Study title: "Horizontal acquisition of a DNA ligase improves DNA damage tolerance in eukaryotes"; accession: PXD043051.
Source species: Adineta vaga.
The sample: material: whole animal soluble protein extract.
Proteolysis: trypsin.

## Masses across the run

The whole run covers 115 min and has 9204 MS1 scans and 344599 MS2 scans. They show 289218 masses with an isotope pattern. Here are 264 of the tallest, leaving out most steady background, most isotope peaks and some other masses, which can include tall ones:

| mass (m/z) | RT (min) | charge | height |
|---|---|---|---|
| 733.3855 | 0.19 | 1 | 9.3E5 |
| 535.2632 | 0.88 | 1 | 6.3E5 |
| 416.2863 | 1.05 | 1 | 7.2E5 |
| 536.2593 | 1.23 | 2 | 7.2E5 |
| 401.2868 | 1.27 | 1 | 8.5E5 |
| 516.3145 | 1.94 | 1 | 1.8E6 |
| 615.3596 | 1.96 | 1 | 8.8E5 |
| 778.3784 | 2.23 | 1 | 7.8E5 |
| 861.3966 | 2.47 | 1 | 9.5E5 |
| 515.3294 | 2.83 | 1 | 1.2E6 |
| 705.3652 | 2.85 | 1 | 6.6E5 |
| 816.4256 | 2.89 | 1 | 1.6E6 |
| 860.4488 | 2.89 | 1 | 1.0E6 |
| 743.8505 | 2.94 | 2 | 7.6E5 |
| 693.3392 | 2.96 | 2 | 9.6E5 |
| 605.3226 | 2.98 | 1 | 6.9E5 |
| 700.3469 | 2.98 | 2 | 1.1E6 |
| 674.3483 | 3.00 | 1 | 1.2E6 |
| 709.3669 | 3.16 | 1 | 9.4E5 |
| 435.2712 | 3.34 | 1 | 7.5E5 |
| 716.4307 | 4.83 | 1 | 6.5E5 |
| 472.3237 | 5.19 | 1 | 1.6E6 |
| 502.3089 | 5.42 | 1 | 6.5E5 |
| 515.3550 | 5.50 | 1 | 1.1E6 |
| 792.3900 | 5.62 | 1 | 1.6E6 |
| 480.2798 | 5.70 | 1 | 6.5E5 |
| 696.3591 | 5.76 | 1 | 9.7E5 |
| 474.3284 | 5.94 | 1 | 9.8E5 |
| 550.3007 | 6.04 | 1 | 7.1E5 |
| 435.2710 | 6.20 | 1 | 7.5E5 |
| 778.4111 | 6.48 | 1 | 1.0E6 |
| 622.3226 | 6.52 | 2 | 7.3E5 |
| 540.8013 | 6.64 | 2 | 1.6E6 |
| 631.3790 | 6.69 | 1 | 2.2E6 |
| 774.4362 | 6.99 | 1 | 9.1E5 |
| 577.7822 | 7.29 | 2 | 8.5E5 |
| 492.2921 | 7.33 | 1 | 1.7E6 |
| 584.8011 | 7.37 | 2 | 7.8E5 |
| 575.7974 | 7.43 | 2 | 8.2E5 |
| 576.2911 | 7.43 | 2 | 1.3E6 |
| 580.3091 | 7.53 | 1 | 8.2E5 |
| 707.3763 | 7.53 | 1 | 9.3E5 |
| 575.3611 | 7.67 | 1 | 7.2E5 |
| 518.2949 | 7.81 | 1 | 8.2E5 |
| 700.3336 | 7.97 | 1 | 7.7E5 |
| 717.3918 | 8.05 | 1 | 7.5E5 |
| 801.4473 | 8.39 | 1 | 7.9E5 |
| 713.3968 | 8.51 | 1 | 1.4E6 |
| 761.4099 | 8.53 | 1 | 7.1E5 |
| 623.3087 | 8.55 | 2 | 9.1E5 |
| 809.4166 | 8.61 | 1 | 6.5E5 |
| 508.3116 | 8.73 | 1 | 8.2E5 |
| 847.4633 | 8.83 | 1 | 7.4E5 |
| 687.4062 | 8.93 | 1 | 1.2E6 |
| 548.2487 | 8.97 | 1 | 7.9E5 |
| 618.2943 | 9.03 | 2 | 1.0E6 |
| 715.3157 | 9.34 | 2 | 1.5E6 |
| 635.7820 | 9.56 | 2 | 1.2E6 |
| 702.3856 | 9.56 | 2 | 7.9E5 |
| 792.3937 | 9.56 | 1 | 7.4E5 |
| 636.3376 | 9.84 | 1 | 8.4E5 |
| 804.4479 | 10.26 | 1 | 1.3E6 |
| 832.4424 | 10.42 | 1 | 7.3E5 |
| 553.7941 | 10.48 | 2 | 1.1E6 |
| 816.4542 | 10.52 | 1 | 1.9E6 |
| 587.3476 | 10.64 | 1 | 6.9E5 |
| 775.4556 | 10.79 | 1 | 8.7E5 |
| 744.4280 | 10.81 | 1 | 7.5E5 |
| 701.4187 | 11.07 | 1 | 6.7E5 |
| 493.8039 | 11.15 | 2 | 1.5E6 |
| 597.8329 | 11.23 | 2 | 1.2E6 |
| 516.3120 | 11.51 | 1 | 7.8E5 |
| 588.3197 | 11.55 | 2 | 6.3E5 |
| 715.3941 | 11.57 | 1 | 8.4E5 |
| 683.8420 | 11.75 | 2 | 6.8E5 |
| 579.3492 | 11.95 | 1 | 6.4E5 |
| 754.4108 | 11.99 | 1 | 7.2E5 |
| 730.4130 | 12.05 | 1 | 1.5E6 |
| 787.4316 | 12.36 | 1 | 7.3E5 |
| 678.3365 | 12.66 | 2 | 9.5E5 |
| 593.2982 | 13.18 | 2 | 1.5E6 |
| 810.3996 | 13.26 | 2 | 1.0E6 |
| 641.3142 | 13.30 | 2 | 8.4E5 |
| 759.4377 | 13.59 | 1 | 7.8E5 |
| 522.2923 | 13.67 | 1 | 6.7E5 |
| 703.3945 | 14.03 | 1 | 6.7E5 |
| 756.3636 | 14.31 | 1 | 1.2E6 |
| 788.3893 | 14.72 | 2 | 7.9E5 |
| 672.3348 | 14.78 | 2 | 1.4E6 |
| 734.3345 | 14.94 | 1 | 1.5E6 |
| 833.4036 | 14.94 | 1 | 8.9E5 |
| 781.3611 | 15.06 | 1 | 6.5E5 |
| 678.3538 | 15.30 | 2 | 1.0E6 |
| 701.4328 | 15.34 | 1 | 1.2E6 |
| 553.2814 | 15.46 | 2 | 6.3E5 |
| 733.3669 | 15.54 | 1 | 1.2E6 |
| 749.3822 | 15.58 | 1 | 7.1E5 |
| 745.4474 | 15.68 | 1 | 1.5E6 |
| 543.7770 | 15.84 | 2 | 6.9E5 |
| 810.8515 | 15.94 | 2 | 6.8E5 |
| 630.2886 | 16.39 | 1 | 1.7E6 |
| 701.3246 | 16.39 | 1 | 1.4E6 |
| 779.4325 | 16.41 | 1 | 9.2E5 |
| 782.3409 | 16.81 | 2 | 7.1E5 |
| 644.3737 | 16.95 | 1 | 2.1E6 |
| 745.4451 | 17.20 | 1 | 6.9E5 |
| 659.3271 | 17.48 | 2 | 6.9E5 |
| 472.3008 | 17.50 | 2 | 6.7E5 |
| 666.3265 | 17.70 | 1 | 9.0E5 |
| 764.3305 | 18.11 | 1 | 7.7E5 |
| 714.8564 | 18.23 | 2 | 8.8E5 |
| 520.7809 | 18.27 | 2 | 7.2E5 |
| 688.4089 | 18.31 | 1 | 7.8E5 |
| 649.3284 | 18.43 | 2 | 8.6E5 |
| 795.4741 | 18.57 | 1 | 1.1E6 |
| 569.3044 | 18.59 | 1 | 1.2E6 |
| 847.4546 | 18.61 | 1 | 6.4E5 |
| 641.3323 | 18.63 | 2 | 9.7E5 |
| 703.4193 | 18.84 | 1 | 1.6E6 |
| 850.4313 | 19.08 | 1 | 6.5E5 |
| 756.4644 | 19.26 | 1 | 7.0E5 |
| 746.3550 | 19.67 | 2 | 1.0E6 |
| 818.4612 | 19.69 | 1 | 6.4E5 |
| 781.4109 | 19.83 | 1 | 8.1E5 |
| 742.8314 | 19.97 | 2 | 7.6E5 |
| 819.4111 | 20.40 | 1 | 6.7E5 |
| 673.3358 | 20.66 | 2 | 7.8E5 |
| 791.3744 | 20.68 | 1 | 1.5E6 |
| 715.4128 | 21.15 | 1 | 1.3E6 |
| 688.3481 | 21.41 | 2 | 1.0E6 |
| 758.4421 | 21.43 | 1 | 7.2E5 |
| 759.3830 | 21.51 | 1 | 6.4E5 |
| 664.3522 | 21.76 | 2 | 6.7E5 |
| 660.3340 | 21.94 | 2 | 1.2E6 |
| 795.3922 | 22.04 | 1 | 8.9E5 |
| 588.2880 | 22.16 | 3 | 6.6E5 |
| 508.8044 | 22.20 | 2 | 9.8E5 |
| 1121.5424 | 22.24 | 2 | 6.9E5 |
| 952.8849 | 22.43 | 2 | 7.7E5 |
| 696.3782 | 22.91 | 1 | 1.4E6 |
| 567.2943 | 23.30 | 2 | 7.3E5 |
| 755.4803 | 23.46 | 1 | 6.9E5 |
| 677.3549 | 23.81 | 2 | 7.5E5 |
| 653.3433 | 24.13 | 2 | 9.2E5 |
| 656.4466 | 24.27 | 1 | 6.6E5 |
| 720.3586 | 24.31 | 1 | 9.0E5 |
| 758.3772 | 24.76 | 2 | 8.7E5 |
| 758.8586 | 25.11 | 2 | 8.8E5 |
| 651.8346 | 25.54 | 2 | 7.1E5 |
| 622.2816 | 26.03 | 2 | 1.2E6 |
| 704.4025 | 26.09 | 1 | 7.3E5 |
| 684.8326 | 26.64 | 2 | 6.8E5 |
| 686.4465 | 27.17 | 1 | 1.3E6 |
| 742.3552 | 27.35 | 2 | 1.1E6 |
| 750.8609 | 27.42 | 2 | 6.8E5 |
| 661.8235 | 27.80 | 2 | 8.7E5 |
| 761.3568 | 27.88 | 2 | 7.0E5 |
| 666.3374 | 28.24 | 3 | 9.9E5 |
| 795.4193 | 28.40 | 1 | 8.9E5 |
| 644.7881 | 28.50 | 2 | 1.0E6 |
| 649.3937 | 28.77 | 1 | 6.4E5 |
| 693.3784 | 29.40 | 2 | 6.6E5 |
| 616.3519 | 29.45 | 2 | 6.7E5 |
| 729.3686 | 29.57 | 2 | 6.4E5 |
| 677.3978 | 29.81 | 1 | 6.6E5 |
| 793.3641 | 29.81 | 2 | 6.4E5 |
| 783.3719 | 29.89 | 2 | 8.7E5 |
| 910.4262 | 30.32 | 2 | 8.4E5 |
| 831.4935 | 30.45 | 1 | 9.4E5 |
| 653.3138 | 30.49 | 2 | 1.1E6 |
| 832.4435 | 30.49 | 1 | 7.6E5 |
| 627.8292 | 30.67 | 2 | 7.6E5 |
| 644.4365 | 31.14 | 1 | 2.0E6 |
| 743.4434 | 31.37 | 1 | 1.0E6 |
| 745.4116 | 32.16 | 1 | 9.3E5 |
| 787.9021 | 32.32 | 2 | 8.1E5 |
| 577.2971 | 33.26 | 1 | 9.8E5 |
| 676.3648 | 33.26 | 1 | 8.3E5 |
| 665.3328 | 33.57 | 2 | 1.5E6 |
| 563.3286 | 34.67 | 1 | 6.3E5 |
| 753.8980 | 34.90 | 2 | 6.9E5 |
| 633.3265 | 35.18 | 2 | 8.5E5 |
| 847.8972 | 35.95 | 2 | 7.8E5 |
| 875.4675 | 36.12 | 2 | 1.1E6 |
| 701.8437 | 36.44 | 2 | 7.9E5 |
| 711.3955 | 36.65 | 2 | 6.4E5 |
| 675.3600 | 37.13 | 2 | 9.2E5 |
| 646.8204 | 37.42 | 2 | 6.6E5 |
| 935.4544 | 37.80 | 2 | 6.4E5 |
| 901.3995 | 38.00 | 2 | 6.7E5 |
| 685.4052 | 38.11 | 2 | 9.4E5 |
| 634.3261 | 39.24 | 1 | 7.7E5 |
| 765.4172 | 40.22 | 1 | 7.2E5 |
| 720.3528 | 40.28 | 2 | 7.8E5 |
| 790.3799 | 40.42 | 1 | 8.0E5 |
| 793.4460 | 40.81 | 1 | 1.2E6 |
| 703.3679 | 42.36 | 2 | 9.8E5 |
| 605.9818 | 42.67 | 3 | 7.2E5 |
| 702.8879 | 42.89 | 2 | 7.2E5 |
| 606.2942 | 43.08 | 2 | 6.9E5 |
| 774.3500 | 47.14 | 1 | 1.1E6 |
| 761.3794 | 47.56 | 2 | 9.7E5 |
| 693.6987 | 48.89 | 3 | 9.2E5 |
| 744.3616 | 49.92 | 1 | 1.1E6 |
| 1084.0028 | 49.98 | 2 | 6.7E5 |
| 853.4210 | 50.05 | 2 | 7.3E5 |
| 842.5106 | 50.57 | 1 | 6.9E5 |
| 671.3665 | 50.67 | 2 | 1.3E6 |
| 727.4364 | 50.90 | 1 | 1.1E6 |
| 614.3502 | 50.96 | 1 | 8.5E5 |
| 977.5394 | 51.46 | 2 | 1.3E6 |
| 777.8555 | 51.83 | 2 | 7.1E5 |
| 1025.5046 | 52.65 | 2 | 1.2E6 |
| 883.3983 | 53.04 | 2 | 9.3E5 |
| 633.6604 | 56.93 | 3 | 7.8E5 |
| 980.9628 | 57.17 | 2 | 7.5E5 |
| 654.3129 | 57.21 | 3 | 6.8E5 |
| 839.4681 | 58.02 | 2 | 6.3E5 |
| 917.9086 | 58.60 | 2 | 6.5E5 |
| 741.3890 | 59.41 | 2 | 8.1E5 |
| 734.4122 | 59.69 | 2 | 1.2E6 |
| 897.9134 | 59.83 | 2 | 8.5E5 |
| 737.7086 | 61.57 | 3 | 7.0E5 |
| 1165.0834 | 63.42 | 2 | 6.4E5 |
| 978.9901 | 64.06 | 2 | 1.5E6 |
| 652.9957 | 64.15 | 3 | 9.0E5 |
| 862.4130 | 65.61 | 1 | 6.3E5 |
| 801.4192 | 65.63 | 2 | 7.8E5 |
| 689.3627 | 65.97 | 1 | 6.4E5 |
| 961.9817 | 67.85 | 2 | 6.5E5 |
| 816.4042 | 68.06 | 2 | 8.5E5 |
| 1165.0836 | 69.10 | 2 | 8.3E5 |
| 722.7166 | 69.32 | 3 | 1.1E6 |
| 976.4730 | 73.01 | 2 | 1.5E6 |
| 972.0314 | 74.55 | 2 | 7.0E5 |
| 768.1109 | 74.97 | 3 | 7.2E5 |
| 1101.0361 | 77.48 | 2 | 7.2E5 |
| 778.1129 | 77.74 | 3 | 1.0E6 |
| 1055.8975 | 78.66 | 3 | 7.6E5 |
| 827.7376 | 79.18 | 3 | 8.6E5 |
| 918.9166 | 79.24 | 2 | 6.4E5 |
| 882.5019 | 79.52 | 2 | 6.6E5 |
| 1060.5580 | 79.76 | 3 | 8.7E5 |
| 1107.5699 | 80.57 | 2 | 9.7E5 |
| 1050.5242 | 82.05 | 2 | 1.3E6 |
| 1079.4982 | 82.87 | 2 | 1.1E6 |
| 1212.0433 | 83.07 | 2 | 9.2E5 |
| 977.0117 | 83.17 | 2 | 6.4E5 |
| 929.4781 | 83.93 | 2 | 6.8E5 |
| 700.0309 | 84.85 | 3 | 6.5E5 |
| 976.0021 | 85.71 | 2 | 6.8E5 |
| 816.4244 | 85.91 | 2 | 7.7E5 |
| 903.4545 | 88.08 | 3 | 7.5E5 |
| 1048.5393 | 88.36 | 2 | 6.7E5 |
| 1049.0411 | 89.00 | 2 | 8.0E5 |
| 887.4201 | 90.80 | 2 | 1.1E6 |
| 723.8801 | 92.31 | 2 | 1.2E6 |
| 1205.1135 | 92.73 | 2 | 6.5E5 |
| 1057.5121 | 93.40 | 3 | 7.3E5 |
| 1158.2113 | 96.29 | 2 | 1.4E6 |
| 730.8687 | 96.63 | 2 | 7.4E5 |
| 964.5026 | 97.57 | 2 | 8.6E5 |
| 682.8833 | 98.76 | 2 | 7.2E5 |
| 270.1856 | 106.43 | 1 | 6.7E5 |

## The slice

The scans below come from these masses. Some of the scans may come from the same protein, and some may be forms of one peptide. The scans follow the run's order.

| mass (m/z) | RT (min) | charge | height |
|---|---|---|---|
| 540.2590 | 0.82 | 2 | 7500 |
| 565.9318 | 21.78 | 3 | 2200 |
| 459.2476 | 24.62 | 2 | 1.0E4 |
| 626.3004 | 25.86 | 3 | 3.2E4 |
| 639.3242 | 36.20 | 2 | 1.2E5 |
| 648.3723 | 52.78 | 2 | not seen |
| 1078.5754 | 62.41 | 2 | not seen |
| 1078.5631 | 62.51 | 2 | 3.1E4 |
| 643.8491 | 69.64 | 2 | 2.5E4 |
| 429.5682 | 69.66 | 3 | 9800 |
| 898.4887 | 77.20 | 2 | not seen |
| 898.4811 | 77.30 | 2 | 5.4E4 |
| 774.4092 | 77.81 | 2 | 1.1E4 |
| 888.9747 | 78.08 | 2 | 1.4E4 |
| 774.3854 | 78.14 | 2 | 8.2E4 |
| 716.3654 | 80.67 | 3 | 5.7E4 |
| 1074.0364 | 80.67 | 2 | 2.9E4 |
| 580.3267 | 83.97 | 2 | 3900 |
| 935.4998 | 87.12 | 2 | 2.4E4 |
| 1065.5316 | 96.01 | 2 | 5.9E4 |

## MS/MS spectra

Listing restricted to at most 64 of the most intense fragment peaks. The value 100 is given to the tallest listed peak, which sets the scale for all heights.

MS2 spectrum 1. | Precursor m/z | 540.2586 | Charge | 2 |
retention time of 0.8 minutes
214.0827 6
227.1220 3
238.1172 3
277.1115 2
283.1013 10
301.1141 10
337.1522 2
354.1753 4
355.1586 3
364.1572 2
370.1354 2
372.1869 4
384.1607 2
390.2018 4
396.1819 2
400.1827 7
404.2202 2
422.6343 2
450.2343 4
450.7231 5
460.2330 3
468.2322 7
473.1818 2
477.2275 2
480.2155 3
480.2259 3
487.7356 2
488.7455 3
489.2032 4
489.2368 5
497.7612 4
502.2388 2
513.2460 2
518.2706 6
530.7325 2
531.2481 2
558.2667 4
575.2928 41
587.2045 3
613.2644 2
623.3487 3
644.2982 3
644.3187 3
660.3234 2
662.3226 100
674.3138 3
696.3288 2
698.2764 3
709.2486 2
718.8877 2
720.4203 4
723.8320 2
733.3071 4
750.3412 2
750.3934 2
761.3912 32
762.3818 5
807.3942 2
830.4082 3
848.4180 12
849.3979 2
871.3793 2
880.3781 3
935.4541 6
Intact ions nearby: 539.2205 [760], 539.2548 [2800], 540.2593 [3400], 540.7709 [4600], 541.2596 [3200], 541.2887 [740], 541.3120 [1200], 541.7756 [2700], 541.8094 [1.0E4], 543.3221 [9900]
Assignment: SGSSVSGNTAGR (confidence 99%)
Identified fragments:
* 214.0827 = b3-H2O
* 301.1141 = b4-H2O
* 372.1869 = y8-H2O 2+
* 400.1827 = b5-H2O
* 404.2202 = y4
* 468.2322 = y10 2+
* 487.7356 = y11-H2O 2+
* 518.2706 = y5
* 531.2481 = precursor-H2O 2+
* 558.2667 = y6-NH3
* 575.2928 = y6
* 644.3187 = y7-H2O
* 662.3226 = y7
* 761.3912 = y8
* 830.4082 = y9-H2O
* 848.4180 = y9
* 935.4541 = y10

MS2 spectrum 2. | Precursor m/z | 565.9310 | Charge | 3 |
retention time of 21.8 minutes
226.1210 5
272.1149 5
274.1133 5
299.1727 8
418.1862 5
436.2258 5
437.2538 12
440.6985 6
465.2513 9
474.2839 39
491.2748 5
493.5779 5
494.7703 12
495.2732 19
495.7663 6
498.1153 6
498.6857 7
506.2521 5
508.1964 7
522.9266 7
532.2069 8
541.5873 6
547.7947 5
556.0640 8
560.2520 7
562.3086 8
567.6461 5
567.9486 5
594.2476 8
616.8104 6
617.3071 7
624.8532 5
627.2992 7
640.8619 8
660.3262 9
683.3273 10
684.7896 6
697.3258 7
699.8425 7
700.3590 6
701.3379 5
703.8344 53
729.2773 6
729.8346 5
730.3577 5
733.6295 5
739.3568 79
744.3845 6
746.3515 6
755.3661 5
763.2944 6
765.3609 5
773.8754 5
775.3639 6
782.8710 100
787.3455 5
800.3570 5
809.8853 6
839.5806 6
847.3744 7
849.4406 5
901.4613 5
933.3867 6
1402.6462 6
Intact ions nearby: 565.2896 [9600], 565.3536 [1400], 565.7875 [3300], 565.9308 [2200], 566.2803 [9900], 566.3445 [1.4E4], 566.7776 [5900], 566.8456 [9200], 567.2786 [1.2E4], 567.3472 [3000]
Assignment: MSASSDDERKDWIR (confidence 98%)
Identified fragments:
* 437.2538 = y6 2+
* 474.2839 = y3
* 560.2520 = precursor-NH3 3+
* 616.8104 = y9 2+
* 617.3071 = y9 2+ M+1
* 660.3262 = y10 2+
* 703.8344 = y11 2+
* 730.3577 = y12-H2O 2+
* 739.3568 = y12 2+
* 773.8754 = y13-H2O 2+
* 782.8710 = y13 2+

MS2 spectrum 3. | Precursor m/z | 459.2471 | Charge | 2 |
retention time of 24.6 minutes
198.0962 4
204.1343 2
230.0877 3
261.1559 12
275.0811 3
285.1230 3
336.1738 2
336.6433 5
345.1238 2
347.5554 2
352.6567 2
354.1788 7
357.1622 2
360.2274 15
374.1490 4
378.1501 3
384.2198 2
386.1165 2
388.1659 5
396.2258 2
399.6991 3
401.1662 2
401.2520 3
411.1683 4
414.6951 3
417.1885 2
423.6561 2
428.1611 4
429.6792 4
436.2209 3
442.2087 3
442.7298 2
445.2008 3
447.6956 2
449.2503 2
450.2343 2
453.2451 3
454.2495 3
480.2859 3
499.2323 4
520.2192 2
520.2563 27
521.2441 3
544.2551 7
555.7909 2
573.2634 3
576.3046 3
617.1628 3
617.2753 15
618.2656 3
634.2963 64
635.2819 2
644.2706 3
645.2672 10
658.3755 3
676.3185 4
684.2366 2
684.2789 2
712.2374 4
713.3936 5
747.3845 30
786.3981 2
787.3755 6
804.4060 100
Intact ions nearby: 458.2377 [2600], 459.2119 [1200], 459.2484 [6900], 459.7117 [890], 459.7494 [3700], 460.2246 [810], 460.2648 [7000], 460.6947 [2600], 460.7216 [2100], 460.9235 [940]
Assignment: LGLNC[+57.0215]VGGK (confidence 99%)
Identified fragments:
* 204.1343 = y2
* 261.1559 = y3
* 275.0811 = internal NC[+57.0215]
* 360.2274 = y4
* 374.1490 = internal NC[+57.0215]V
* 388.1659 = internal LNC[+57.0215]
* 520.2563 = y5
* 617.2753 = y6-NH3
* 634.2963 = y6
* 747.3845 = y7
* 787.3755 = y8-NH3
* 804.4060 = y8

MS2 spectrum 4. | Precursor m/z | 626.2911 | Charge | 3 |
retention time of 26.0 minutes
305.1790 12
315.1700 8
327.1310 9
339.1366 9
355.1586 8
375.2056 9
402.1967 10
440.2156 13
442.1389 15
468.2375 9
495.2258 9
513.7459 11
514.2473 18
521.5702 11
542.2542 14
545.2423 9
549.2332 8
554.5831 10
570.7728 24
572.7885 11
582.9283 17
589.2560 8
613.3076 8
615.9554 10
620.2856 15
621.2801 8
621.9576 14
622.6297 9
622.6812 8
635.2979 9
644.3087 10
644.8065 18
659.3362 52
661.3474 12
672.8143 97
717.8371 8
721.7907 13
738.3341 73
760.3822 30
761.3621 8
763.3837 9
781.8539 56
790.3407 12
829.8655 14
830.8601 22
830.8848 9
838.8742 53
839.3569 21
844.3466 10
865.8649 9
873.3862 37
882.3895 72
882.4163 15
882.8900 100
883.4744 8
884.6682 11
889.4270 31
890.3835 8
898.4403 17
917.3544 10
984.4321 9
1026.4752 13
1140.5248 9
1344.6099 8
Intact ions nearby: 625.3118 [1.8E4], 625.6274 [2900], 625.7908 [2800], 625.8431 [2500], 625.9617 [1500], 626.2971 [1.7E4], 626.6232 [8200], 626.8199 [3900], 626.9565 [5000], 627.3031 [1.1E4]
Assignment: LSNSMGFGGHETPEQSAK (confidence 99%)
Identified fragments:
* 305.1790 = y3
* 315.1700 = b3
* 355.1586 = internal PEQ
* 402.1967 = b4
* 513.7459 = y9 2+
* 521.5702 = y15 3+
* 542.2542 = y10 2+
* 570.7728 = y11 2+
* 620.2856 = precursor-H2O 3+
* 635.2979 = y12-H2O 2+
* 644.3087 = y12 2+
* 659.3362 = y6
* 672.8143 = y13 2+
* 738.3341 = y14 2+
* 760.3822 = y7
* 781.8539 = y15 2+
* 829.8655 = y16-H2O 2+
* 838.8742 = y16 2+
* 865.8649 = b17 2+
* 873.3862 = y17-H2O 2+
* 882.3895 = y17 2+
* 882.8900 = y17 2+ M+1
* 889.4270 = y8
* 1026.4752 = y9
* 1140.5248 = y11
* 1344.6099 = y13

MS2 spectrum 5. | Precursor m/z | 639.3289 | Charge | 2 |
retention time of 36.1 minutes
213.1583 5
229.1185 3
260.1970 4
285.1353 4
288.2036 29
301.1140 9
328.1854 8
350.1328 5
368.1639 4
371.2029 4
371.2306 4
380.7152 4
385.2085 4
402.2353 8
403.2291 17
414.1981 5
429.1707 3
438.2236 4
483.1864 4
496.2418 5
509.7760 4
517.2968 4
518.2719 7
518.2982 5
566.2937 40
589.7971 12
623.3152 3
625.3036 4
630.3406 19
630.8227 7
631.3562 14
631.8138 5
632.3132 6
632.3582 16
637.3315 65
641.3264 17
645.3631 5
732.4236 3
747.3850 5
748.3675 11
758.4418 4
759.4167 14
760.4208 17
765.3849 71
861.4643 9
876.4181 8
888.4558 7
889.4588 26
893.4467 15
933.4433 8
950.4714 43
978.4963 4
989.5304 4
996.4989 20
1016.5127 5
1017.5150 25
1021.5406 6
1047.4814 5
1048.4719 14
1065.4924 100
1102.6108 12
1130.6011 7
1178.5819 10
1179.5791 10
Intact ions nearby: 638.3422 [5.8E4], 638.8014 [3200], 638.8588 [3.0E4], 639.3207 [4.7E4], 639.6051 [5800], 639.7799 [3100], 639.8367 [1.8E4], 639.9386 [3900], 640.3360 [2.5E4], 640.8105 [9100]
Assignment: VLDGQQAYDIR (confidence 99%)
Identified fragments:
* 213.1583 = b2
* 229.1185 = internal LD
* 288.2036 = y2
* 301.1140 = internal DGQ
* 328.1854 = b3
* 350.1328 = internal AYD
* 385.2085 = b4
* 403.2291 = y3
* 414.1981 = internal LDGQ
* 429.1707 = internal DGQQ
* 438.2236 = y7-H2O 2+
* 496.2418 = b5-NH3
* 566.2937 = y4
* 589.7971 = y10 2+
* 623.3152 = b6-H2O
* 630.8227 = precursor-NH3 2+
* 637.3315 = y5
* 641.3264 = b6
* 747.3850 = y6-H2O
* 748.3675 = y6-NH3
* 765.3849 = y6
* 876.4181 = y7-NH3
* 893.4467 = y7
* 933.4433 = y8-NH3
* 950.4714 = y8
* 1047.4814 = y9-H2O
* 1048.4719 = y9-NH3
* 1065.4924 = y9
* 1178.5819 = y10
* 1179.5791 = y10 M+1
Probable second peptide in the scan: VRDFLQEQLK/2 at m/z 638.36, with y2 260.1970, b3 371.2029, y4 517.2968, b4 518.2719, b5 631.3562, y6 758.4418, b6 759.4167, b7 888.4558, b8 1016.5127

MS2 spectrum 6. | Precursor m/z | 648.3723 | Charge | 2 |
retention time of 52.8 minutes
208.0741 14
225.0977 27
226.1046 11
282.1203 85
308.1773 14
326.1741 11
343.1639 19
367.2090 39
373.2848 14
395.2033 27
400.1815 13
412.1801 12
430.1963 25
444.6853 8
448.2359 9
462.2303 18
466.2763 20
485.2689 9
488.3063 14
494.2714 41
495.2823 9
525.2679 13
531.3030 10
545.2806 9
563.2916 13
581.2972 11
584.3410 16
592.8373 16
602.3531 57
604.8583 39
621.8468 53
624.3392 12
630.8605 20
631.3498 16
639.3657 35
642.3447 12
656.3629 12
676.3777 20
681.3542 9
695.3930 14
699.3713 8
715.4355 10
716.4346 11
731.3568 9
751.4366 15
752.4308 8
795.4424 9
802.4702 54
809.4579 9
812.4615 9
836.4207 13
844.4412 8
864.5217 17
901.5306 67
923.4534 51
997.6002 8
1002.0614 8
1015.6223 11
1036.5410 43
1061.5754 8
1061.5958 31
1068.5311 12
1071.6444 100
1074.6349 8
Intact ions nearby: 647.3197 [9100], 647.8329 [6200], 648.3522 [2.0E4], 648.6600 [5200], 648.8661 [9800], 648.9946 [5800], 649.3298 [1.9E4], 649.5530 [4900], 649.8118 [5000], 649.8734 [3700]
Assignment: SHGIVSINDLIK (confidence 99%)
Identified fragments:
* 225.0977 = b2
* 282.1203 = b3
* 367.2090 = a4
* 373.2848 = y3
* 395.2033 = b4
* 430.1963 = internal SIND
* 462.2303 = b9 2+
* 466.2763 = a5
* 488.3063 = y4
* 494.2714 = b5
* 563.2916 = b6-H2O
* 581.2972 = b6
* 584.3410 = y5-H2O
* 602.3531 = y5
* 604.8583 = y11 2+
* 639.3657 = precursor-H2O 2+
* 676.3777 = b7-H2O
* 715.4355 = y6
* 802.4702 = y7
* 901.5306 = y8
* 923.4534 = b9
* 997.6002 = y9-NH3
* 1036.5410 = b10
* 1071.6444 = y10

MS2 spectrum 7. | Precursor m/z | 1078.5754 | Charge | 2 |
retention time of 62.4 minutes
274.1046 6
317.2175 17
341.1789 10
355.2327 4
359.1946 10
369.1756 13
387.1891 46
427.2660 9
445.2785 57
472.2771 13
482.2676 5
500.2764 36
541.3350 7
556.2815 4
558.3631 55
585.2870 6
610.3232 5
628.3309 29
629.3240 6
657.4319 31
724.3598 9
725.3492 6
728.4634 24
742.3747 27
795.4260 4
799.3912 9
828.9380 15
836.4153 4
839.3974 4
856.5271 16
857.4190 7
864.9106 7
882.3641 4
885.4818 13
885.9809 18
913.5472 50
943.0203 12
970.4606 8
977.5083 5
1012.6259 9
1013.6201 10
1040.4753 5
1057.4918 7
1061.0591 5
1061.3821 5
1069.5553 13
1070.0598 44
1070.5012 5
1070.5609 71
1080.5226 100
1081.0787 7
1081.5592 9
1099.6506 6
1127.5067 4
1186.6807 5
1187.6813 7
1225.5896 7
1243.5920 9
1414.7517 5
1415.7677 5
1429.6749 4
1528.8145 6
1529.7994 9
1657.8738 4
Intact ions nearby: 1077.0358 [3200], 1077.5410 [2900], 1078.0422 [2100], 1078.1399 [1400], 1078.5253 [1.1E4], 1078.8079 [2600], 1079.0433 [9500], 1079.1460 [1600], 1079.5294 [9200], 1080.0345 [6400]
Assignment: no reliable match

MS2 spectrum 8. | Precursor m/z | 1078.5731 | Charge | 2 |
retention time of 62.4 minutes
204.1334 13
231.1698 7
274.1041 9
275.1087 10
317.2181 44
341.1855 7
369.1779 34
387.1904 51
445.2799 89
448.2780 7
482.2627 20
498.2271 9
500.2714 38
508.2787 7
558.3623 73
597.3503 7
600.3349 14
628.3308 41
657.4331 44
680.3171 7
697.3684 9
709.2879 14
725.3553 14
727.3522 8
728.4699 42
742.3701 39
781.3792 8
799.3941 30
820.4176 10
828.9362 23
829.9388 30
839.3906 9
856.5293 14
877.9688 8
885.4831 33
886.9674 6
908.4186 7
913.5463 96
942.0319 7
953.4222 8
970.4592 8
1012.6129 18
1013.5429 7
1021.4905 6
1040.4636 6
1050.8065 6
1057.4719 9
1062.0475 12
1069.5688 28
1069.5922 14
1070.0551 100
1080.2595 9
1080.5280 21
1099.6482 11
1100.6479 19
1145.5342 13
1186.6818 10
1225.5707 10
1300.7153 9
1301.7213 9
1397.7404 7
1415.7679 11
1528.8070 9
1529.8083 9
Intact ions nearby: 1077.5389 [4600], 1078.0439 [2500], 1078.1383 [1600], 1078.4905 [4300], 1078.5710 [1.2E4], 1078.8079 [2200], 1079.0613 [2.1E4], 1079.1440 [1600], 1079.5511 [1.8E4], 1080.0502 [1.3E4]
Assignment: no confident match

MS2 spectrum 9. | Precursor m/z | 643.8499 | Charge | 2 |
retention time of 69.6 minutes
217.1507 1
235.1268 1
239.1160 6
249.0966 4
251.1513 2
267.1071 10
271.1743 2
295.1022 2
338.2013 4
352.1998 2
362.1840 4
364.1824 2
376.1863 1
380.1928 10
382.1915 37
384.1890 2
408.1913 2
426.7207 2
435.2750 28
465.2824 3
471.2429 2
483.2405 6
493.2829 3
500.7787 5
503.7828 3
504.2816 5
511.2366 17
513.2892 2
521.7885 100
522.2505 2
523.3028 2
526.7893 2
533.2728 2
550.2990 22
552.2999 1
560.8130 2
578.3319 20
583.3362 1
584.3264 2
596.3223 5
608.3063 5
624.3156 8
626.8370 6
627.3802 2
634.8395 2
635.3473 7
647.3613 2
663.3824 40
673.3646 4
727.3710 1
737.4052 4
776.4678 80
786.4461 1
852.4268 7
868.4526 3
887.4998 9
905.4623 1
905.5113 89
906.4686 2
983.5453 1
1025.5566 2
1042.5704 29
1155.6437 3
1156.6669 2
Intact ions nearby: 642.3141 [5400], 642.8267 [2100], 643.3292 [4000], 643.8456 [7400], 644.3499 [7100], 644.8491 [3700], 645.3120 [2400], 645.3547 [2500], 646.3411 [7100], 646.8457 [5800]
Assignment: MLHELIDFIR (confidence 99%)
Identified fragments:
* 239.1160 = internal HE-CO
* 249.0966 = internal HE-H2O
* 251.1513 = internal LH
* 267.1071 = internal HE
* 271.1743 = y2-NH3
* 362.1840 = internal LHE-H2O
* 364.1824 = b3-H2O
* 376.1863 = internal IDF
* 380.1928 = internal LHE
* 382.1915 = b3
* 426.7207 = b7 2+
* 435.2750 = y3
* 471.2429 = internal ELID
* 483.2405 = a4
* 511.2366 = b4
* 521.7885 = y8 2+
* 533.2728 = y4-NH3
* 550.2990 = y4
* 578.3319 = y9 2+
* 596.3223 = a5
* 624.3156 = b5
* 634.8395 = precursor-H2O 2+
* 663.3824 = y5
* 737.4052 = b6
* 776.4678 = y6
* 852.4268 = b7
* 887.4998 = y7-H2O
* 905.5113 = y7
* 1025.5566 = y8-NH3
* 1042.5704 = y8
* 1155.6437 = y9

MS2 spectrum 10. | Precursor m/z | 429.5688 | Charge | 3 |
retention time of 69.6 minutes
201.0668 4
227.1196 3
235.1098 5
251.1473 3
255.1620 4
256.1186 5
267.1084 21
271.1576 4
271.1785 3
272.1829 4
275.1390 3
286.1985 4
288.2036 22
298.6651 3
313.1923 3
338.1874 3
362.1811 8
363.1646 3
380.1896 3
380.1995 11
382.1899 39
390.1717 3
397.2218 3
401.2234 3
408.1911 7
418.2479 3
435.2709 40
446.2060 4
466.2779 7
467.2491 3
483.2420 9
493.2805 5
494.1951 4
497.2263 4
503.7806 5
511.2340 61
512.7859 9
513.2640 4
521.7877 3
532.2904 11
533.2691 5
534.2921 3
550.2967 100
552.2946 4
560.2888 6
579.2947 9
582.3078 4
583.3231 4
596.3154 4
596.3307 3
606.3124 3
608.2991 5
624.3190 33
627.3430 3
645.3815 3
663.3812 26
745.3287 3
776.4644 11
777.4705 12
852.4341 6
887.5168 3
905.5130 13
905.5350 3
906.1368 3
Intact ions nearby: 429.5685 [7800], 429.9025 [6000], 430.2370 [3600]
The same neutral mass as scan 9, in a different charge state and at about the same time. Recurring here: scan 9's b5, b7, y3, y4, y5, y6, y7 and y8 2+.
Assignment: MLHELIDFIR (confidence 99%)
Identified fragments:
* 227.1196 = b2-H2O
* 256.1186 = b4 2+
* 267.1084 = internal HE
* 271.1785 = y2-NH3
* 288.2036 = y2
* 362.1811 = internal LHE-H2O
* 380.1896 = internal LHE
* 382.1899 = b3
* 418.2479 = y3-NH3
* 435.2709 = y3
* 483.2420 = a4
* 493.2805 = internal LHEL
* 511.2340 = b4
* 512.7859 = y8-H2O 2+
* 521.7877 = y8 2+
* 532.2904 = y4-H2O
* 533.2691 = y4-NH3
* 550.2967 = y4
* 606.3124 = b5-H2O
* 624.3190 = b5
* 645.3815 = y5-H2O
* 663.3812 = y5
* 776.4644 = y6
* 852.4341 = b7
* 905.5130 = y7

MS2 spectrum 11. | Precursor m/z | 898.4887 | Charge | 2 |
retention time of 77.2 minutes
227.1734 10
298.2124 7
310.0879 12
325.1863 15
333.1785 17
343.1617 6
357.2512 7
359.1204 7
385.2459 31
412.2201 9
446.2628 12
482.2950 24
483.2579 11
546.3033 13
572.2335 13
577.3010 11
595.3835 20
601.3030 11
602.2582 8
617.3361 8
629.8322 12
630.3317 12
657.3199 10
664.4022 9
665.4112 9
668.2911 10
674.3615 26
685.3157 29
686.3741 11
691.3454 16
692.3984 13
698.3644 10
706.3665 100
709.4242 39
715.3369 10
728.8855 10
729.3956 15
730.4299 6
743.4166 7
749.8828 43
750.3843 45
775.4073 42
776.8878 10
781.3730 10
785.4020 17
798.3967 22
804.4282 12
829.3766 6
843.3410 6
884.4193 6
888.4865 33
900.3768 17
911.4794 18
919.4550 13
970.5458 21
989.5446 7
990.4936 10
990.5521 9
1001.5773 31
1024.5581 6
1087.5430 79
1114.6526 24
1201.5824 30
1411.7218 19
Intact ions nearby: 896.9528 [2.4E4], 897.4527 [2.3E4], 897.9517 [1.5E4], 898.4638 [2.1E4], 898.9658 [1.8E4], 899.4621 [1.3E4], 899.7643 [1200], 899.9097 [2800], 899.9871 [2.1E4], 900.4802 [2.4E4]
Assignment: LLASPINPADINMVE[+14.0157]GK (confidence 50%) / anything else (confidence 50%)
Identified fragments:
* 227.1734 = b2
* 298.2124 = b3
* 325.1863 = internal PIN
* 343.1617 = internal DIN
* 357.2512 = a4
* 385.2459 = b4
* 412.2201 = internal SPIN
* 446.2628 = y4
* 482.2950 = b5
* 577.3010 = y5
* 595.3835 = b6
* 601.3030 = y11 2+
* 691.3454 = y6
* 692.3984 = b7-NH3
* 706.3665 = y13 2+
* 709.4242 = b7
* 749.8828 = y14 2+
* 750.3843 = y14 2+ M+1
* 776.8878 = y15-NH3 2+
* 785.4020 = y15 2+
* 804.4282 = y7
* 919.4550 = y8
* 990.4936 = y9
* 1087.5430 = y10
* 1201.5824 = y11
* 1411.7218 = y13

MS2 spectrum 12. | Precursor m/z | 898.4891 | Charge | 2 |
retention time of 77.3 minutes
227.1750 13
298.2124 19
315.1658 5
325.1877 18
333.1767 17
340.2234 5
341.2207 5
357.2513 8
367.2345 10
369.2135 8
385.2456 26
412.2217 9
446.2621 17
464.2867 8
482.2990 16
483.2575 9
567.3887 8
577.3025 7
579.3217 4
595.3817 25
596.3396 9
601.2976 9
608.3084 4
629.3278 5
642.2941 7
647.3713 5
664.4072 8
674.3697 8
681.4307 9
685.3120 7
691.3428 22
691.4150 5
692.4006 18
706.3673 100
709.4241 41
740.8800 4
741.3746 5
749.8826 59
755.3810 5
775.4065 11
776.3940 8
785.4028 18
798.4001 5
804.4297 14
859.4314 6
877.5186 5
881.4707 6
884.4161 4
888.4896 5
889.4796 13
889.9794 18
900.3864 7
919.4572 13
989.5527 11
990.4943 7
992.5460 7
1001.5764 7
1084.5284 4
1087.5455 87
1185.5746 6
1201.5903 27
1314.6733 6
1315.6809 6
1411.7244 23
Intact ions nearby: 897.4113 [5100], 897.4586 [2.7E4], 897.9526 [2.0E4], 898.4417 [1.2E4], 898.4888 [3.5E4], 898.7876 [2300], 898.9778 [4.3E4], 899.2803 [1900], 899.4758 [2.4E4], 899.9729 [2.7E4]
Assignment: unknown

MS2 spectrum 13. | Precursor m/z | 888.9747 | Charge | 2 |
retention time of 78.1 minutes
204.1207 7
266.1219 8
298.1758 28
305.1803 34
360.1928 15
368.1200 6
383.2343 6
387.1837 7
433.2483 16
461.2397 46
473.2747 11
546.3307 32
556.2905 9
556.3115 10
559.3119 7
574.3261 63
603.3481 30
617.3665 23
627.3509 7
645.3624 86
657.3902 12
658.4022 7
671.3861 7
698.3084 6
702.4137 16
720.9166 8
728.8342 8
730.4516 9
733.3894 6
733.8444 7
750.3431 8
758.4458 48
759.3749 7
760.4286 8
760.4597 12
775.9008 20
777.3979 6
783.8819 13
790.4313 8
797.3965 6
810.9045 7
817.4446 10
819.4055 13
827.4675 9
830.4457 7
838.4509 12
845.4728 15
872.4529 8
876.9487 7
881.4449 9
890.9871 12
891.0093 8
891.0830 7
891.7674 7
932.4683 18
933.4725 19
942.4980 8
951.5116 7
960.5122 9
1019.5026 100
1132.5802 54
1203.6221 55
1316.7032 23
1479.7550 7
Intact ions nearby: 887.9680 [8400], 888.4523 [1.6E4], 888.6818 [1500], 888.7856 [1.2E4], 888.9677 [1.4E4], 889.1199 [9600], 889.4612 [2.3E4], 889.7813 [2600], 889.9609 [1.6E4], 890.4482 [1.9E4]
Assignment: TPVYLAISN[+0.9840]DVANITGK (confidence 99%)
Identified fragments:
* 298.1758 = b3
* 305.1803 = y3
* 360.1928 = internal PVY
* 433.2483 = a4
* 461.2397 = b4
* 473.2747 = internal PVYL
* 546.3307 = a5
* 556.3115 = b5-H2O
* 574.3261 = b5
* 603.3481 = y6
* 617.3665 = a6
* 627.3509 = b6-H2O
* 645.3624 = b6
* 702.4137 = y7
* 730.4516 = a7
* 758.4458 = b7
* 817.4446 = y8
* 827.4675 = b8-H2O
* 838.4509 = y16 2+
* 845.4728 = b8
* 932.4683 = y9
* 933.4725 = y9 M+1
* 942.4980 = b9-H2O
* 960.5122 = b9
* 1019.5026 = y10
* 1132.5802 = y11
* 1203.6221 = y12
* 1316.7032 = y13
* 1479.7550 = y14

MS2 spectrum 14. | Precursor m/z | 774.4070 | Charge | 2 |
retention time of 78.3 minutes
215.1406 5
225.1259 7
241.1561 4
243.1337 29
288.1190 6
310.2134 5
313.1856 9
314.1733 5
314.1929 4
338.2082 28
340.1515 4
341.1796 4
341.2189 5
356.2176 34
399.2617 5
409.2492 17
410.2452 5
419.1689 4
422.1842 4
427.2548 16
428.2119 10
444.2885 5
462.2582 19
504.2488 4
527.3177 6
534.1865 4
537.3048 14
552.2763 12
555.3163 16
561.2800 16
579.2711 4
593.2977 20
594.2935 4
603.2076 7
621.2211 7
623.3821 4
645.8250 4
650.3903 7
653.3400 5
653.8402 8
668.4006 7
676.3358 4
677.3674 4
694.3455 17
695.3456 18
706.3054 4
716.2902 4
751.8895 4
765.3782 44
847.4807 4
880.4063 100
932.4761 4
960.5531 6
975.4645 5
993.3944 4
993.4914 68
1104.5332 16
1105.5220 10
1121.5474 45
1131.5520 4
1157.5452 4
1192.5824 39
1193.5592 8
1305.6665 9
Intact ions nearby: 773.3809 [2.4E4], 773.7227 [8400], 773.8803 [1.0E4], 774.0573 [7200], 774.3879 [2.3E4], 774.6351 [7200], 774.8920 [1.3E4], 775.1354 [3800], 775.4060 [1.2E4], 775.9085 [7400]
Assignment: ELLAQLDATMDSIK (confidence 99%)
Identified fragments:
* 215.1406 = a2
* 225.1259 = b2-H2O
* 243.1337 = b2
* 288.1190 = internal DAT
* 313.1856 = internal LAQ
* 338.2082 = b3-H2O
* 356.2176 = b3
* 399.2617 = a4
* 409.2492 = b4-H2O
* 427.2548 = b4
* 428.2119 = internal AQLD
* 462.2582 = y4
* 527.3177 = a5
* 537.3048 = b5-H2O
* 552.2763 = y10-H2O 2+
* 555.3163 = b5
* 561.2800 = y10 2+
* 593.2977 = y5
* 650.3903 = b6-H2O
* 653.3400 = y12 2+
* 668.4006 = b6
* 676.3358 = y6-H2O
* 694.3455 = y6
* 765.3782 = y7
* 880.4063 = y8
* 975.4645 = y9-H2O
* 993.4914 = y9
* 1104.5332 = y10-NH3
* 1121.5474 = y10
* 1192.5824 = y11
* 1305.6665 = y12

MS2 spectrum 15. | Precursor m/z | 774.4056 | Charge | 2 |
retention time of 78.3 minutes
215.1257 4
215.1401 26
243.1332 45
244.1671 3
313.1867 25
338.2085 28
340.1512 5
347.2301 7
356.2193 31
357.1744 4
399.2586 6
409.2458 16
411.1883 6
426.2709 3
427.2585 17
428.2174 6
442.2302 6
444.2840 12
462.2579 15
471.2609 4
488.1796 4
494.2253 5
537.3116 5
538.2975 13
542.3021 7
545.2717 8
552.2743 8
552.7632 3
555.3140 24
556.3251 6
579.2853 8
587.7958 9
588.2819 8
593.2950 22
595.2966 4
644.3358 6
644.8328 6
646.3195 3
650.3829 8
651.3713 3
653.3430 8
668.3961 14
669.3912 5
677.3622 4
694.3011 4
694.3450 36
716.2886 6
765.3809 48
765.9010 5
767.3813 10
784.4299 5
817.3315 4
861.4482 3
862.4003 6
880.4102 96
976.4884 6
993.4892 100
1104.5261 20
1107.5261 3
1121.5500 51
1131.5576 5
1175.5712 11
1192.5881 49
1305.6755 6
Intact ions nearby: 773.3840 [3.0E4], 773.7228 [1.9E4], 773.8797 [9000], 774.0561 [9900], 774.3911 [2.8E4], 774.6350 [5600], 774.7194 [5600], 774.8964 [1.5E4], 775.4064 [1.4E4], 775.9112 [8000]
The same precursor as scan 14 and at about the same time. Shared peaks include scan 14's y6, y7, y8, y9, y10, y11, y12 and y12 2+.
Assignment: ELLAQLDATMDSIK (confidence 99%)
Identified fragments:
* 215.1401 = a2
* 243.1332 = b2
* 313.1867 = internal LAQ
* 338.2085 = b3-H2O
* 347.2301 = y3
* 356.2193 = b3
* 357.1744 = internal QLD
* 399.2586 = a4
* 409.2458 = b4-H2O
* 426.2709 = internal LLAQ
* 427.2585 = b4
* 428.2174 = internal AQLD
* 462.2579 = y4
* 537.3116 = b5-H2O
* 552.2743 = y10-H2O 2+
* 552.7632 = y10-NH3 2+
* 555.3140 = b5
* 587.7958 = y11-H2O 2+
* 588.2819 = y11-NH3 2+
* 593.2950 = y5
* 644.3358 = y12-H2O 2+
* 644.8328 = y12-NH3 2+
* 650.3829 = b6-H2O
* 651.3713 = b6-NH3
* 653.3430 = y12 2+
* 668.3961 = b6
* 694.3450 = y6
* 765.3809 = y7
* 765.9010 = precursor-NH3 2+
* 862.4003 = y8-H2O
* 880.4102 = y8
* 993.4892 = y9
* 1104.5261 = y10-NH3
* 1121.5500 = y10
* 1175.5712 = y11-NH3
* 1192.5881 = y11
* 1305.6755 = y12

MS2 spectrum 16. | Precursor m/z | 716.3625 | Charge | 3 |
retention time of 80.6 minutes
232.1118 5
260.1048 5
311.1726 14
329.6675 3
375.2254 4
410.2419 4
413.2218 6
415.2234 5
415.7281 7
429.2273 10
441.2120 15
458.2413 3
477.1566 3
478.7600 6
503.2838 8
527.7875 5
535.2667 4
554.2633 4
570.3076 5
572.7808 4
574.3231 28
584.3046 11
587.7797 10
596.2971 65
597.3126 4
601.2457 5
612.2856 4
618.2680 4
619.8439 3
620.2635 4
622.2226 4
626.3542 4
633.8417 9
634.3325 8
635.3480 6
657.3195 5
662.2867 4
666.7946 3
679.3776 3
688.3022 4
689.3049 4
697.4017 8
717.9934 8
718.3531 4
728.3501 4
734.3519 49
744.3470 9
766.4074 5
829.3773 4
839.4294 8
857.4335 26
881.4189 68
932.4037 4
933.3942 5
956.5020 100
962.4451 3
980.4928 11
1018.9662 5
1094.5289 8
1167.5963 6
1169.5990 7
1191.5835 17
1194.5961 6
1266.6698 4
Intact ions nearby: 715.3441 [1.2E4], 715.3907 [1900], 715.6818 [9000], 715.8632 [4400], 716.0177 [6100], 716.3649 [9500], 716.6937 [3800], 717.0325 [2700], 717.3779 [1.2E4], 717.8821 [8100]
Assignment: C[+57.0215]VLFHSLVPNVFC[+57.0215]AGADLK (confidence 99%)
Identified fragments:
* 232.1118 = a2
* 260.1048 = b2
* 311.1726 = internal VPN
* 375.2254 = y3
* 410.2419 = internal VPNV
* 429.2273 = b7 2+
* 441.2120 = y8 2+
* 458.2413 = internal PNVF
* 478.7600 = b8 2+
* 503.2838 = y5
* 574.3231 = y6
* 584.3046 = b10 2+
* 587.7797 = y11-NH3 2+
* 596.2971 = y11 2+
* 618.2680 = internal PNVFC[+57.0215]
* 633.8417 = b11 2+
* 657.3195 = b5
* 689.3049 = internal PNVFC[+57.0215]A
* 734.3519 = y7
* 744.3470 = b6
* 839.4294 = b7-H2O
* 857.4335 = b7
* 881.4189 = y8
* 956.5020 = b8
* 980.4928 = y9
* 1094.5289 = y10
* 1167.5963 = b10
* 1191.5835 = y11
* 1266.6698 = b11

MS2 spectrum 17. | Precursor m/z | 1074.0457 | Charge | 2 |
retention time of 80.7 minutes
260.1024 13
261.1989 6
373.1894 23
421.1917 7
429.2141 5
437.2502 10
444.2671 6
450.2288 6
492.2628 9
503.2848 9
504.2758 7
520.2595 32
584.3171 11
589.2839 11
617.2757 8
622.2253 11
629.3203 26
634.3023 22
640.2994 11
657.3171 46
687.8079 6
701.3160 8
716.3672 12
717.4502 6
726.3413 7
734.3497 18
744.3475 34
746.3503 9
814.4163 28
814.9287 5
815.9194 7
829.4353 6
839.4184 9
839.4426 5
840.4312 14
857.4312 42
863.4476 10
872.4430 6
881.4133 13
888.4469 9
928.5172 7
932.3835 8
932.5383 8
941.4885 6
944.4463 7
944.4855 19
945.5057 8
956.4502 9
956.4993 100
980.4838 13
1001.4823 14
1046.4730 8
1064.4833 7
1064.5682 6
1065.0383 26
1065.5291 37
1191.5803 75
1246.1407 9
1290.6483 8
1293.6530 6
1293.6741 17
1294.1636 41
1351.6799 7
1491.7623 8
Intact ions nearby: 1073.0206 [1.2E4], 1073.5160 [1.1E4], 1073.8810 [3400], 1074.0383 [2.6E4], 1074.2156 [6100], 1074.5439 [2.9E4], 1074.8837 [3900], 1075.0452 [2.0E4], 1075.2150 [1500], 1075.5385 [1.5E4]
The same neutral mass as scan 16, in a different charge state and at about the same time. Shared peaks include scan 16's b6, b7, b8, y5, y7, y8, y9 and y11.
Assignment: C[+57.0215]VLFHSLVPNVFC[+57.0215]AGADLK (confidence 99%)
Identified fragments:
* 260.1024 = b2
* 373.1894 = b3
* 437.2502 = internal HSLV
* 492.2628 = a4
* 503.2848 = y5
* 520.2595 = b4
* 629.3203 = a5
* 657.3171 = b5
* 726.3413 = b6-H2O
* 734.3497 = y7
* 744.3475 = b6
* 814.4163 = y15 2+
* 829.4353 = a7
* 839.4184 = b7-H2O
* 857.4312 = b7
* 881.4133 = y8
* 944.4463 = b17 2+
* 944.4855 = y17 2+
* 956.4993 = b8
* 980.4838 = y9
* 1065.0383 = precursor-H2O 2+
* 1065.5291 = precursor-NH3 2+
* 1191.5803 = y11
* 1290.6483 = y12

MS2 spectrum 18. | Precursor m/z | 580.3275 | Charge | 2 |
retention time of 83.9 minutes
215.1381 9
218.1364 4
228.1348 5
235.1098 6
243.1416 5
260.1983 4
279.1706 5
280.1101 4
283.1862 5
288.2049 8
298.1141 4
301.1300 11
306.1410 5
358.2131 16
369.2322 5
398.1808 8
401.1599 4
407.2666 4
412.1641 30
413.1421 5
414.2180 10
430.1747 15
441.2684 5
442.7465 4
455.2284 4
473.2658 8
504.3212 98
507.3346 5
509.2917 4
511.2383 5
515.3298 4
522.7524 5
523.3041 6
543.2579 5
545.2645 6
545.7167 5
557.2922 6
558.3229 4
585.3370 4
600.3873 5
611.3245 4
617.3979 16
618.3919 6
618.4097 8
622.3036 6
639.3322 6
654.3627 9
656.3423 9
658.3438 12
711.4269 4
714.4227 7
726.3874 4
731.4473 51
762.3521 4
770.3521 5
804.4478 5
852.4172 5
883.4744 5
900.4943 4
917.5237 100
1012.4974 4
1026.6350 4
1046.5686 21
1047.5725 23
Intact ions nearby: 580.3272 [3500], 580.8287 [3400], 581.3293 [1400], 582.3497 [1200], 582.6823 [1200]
Assignment: IEWNLPFLK (confidence 99%)
Identified fragments:
* 215.1381 = a2
* 228.1348 = internal NL
* 260.1983 = y2
* 301.1300 = internal WN
* 358.2131 = internal LPF
* 407.2666 = y3
* 412.1641 = internal EWN-H2O
* 414.2180 = internal WNL
* 430.1747 = internal EWN
* 504.3212 = y4
* 543.2579 = b4
* 617.3979 = y5
* 656.3423 = b5
* 714.4227 = y6-NH3
* 731.4473 = y6
* 900.4943 = y7-NH3
* 917.5237 = y7
* 1046.5686 = y8
* 1047.5725 = y8 M+1

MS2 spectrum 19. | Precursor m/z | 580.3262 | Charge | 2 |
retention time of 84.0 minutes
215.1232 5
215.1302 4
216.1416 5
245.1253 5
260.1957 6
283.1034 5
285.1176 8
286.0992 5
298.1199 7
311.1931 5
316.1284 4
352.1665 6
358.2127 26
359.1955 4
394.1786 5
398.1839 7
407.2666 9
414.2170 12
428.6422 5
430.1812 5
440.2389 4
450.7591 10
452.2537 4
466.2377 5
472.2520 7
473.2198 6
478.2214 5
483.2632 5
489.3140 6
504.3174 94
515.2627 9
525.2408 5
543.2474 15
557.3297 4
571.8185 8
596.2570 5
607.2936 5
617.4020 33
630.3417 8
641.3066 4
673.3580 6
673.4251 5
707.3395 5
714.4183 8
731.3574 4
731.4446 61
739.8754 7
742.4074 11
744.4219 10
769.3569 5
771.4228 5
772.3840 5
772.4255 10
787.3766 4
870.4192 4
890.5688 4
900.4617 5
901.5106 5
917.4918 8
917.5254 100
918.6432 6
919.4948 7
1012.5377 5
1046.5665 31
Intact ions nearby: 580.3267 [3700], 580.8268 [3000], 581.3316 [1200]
Same precursor as scan 18 and at about the same time. Recurring here: scan 18's y2, y3, y4, y5, y6, y7 and y8.
Assignment: IEWNLPFLK (confidence 99%)
Identified fragments:
* 260.1957 = y2
* 298.1199 = internal EW-H2O
* 316.1284 = internal EW
* 358.2127 = internal LPF
* 407.2666 = y3
* 472.2520 = internal NLPF
* 504.3174 = y4
* 525.2408 = b4-H2O
* 571.8185 = precursor-NH3 2+
* 617.4020 = y5
* 714.4183 = y6-NH3
* 731.4446 = y6
* 900.4617 = b7
* 917.5254 = y7
* 1046.5665 = y8

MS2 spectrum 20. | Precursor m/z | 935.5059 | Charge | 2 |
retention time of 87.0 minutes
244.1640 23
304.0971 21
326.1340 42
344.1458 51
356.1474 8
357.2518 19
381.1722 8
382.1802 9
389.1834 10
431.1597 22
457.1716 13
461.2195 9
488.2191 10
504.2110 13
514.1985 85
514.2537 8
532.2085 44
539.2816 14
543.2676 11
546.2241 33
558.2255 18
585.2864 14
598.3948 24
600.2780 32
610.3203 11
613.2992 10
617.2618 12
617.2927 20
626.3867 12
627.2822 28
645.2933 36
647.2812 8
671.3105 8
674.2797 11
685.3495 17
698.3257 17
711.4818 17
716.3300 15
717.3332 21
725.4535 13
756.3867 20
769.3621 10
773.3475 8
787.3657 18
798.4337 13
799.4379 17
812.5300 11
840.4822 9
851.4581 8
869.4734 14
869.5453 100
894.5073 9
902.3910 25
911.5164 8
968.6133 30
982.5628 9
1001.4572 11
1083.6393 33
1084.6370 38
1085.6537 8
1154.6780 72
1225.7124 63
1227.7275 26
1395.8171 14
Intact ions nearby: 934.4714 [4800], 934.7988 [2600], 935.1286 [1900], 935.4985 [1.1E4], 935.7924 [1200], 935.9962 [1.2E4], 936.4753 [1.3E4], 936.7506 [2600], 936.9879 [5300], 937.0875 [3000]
Assignment: EVDMGLAADVGTLQILPK (confidence 99%)
Identified fragments:
* 244.1640 = y2
* 304.0971 = internal DMG
* 326.1340 = b3-H2O
* 344.1458 = b3
* 357.2518 = y3
* 457.1716 = b4-H2O
* 504.2110 = a5
* 514.1985 = b5-H2O
* 532.2085 = b5
* 598.3948 = y5
* 617.2927 = a6
* 627.2822 = b6-H2O
* 645.2933 = b6
* 698.3257 = b7-H2O
* 711.4818 = y6
* 716.3300 = b7
* 769.3621 = b8-H2O
* 787.3657 = b8
* 812.5300 = y7
* 869.5453 = y8
* 902.3910 = b9
* 968.6133 = y9
* 1001.4572 = b10
* 1083.6393 = y10
* 1084.6370 = y10 M+1
* 1154.6780 = y11
* 1225.7124 = y12
* 1395.8171 = y14

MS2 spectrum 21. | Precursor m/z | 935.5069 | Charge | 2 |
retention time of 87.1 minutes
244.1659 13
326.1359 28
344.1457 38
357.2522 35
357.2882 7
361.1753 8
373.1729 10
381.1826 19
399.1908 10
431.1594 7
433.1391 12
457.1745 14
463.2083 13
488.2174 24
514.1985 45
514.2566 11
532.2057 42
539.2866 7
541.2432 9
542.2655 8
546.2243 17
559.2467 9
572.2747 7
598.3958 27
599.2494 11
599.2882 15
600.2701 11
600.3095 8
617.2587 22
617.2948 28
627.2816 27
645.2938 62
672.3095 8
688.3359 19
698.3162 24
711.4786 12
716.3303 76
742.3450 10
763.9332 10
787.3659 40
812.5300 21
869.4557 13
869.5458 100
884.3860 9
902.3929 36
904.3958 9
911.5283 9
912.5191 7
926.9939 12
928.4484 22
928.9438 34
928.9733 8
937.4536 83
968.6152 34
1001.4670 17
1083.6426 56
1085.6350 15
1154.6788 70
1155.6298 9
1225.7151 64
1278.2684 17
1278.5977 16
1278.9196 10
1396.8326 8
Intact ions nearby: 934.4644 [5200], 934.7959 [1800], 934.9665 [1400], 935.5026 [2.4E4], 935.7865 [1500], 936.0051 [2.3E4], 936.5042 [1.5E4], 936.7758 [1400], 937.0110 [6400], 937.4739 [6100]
Same precursor as scan 20 and at about the same time. Shared peaks include scan 20's y5, y6, y7, y8, y9, y10, y11 and y12.
Assignment: EVDMGLAADVGTLQILPK (confidence 99%)
Identified fragments:
* 244.1659 = y2
* 326.1359 = b3-H2O
* 344.1457 = b3
* 357.2522 = y3
* 373.1729 = internal DVGT
* 457.1745 = b4-H2O
* 514.1985 = b5-H2O
* 532.2057 = b5
* 598.3958 = y5
* 617.2948 = a6
* 627.2816 = b6-H2O
* 645.2938 = b6
* 688.3359 = a7
* 698.3162 = b7-H2O
* 711.4786 = y6
* 716.3303 = b7
* 763.9332 = y15 2+
* 787.3659 = b8
* 812.5300 = y7
* 869.5458 = y8
* 884.3860 = b9-H2O
* 902.3929 = b9
* 926.9939 = precursor-NH3 2+
* 968.6152 = y9
* 1001.4670 = b10
* 1083.6426 = y10
* 1154.6788 = y11
* 1225.7151 = y12

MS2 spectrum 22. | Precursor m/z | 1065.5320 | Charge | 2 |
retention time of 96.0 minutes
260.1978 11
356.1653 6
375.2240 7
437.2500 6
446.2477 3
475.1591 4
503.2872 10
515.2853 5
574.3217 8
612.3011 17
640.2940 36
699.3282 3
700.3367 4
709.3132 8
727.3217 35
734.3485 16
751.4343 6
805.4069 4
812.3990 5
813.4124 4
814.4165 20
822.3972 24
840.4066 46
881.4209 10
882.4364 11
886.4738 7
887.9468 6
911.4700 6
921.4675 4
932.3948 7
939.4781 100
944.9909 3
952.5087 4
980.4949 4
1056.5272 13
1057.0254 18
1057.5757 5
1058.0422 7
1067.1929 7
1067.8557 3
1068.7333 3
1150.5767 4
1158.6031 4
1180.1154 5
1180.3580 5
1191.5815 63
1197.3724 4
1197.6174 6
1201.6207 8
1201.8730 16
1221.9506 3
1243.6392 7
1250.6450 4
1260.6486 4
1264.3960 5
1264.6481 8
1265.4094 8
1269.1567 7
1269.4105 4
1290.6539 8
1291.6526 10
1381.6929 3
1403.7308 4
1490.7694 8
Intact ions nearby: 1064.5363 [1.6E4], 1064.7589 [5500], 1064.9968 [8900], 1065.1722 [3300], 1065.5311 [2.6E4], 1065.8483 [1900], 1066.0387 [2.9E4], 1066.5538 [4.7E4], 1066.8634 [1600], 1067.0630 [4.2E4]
Compared with scan 16, the neutral mass is about 17.02 Da lighter. Shared peaks include scan 16's y3, y5, y6, y7, y8, y9 and y11. Shifted by that mass: that scan's b5 to 640.2940, b6 to 727.3217, b7 to 840.4066, b8 to 939.4781, b10 to 1150.5767.
Assignment: C[+39.9949]VLFHSLVPNVFC[+57.0215]AGADLK (confidence 70%) / anything else (confidence 30%)
Identified fragments:
* 260.1978 = y2
* 356.1653 = b3
* 375.2240 = y3
* 437.2500 = internal HSLV
* 503.2872 = y5
* 574.3217 = y6
* 612.3011 = a5
* 640.2940 = b5
* 699.3282 = a6
* 709.3132 = b6-H2O
* 727.3217 = b6
* 734.3485 = y7
* 805.4069 = y15-H2O 2+
* 814.4165 = y15 2+
* 822.3972 = b7-H2O
* 840.4066 = b7
* 881.4209 = y8
* 887.9468 = y16 2+
* 921.4675 = b8-H2O
* 939.4781 = b8
* 980.4949 = y9
* 1056.5272 = precursor-H2O 2+
* 1057.0254 = precursor-NH3 2+
* 1150.5767 = b10
* 1191.5815 = y11
* 1290.6539 = y12
* 1291.6526 = y12 M+1
* 1403.7308 = y13
* 1490.7694 = y14

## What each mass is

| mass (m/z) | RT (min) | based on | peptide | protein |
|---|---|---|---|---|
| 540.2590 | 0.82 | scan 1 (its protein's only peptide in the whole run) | SGSSVSGNTAGR | Intermediate filament protein (A0A818ZZB8) (rests on one peptide) |
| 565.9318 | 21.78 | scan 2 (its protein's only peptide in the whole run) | MSASSDDERKDWIR | Uncharacterized protein (A0A815M1G7) (rests on one peptide) |
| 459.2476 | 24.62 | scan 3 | LGLNC[+57.0215]VGGK | Enoyl-[acyl-carrier-protein] reductase, mitochondrial (A0A813R0K0) |
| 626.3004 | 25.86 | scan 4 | LSNSMGFGGHETPEQSAK | Uncharacterized protein (A0A818S8J2) |
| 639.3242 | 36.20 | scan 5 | VLDGQQAYDIR | Uncharacterized protein (A0A814F1T8) |
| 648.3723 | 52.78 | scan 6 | SHGIVSINDLIK | Enoyl-[acyl-carrier-protein] reductase, mitochondrial (A0A813R0K0) |
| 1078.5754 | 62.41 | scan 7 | unlabelled | - |
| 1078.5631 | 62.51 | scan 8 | unlabelled | - |
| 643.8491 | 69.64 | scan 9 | MLHELIDFIR | Enoyl-[acyl-carrier-protein] reductase, mitochondrial (A0A813R0K0) |
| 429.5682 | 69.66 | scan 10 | MLHELIDFIR | Enoyl-[acyl-carrier-protein] reductase, mitochondrial (A0A813R0K0) |
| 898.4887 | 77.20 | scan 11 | LLASPINPADINMVE[+14.0157]GK (uncertain) | Enoyl-[acyl-carrier-protein] reductase, mitochondrial (A0A813R0K0), if the peptide is right |
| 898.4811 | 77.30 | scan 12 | unlabelled | - |
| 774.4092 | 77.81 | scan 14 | ELLAQLDATMDSIK | Uncharacterized protein (A0A814F1T8) |
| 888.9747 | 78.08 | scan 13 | TPVYLAISN[+0.9840]DVANITGK | Uncharacterized protein (A0A818S8J2) |
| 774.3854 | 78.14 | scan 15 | ELLAQLDATMDSIK | Uncharacterized protein (A0A814F1T8) |
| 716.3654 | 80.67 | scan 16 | C[+57.0215]VLFHSLVPNVFC[+57.0215]AGADLK | Uncharacterized protein (A0A814F1T8) |
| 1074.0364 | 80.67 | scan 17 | C[+57.0215]VLFHSLVPNVFC[+57.0215]AGADLK | Uncharacterized protein (A0A814F1T8) |
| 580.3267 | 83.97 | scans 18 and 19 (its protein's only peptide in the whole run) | IEWNLPFLK | Uncharacterized protein (A0A815FKU0) (rests on one peptide) |
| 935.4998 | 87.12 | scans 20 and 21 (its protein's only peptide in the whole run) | EVDMGLAADVGTLQILPK | Delta(3,5)-Delta(2,4)-dienoyl-CoA isomerase, mitochondrial (A0A815TW65) (rests on one peptide) |
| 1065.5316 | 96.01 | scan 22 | C[+39.9949]VLFHSLVPNVFC[+57.0215]AGADLK (uncertain) | Uncharacterized protein (A0A814F1T8), if the peptide is right |

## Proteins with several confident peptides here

- Scans 3, 6, 9 and 10: 3 peptides of Enoyl-[acyl-carrier-protein] reductase, mitochondrial (EDS130_LOCUS3447, A0A813R0K0, Adineta ricciae). These scans cover residues 126-137, 247-255 and 316-325 of its 362 residues. Scan 11 may belong here too.
- Scans 4 and 13: 2 peptides of Uncharacterized protein (OKA104_LOCUS10045, A0A818S8J2, Adineta steineri). These scans cover residues 200-234 of its 263 residues.
- Scans 5, 14, 15, 16 and 17: 3 peptides of Uncharacterized protein (XAT740_LOCUS11891, A0A814F1T8, Adineta ricciae). These scans cover residues 80-93, 100-118 and 216-226 of its 1453 residues. Scan 22 may belong here too.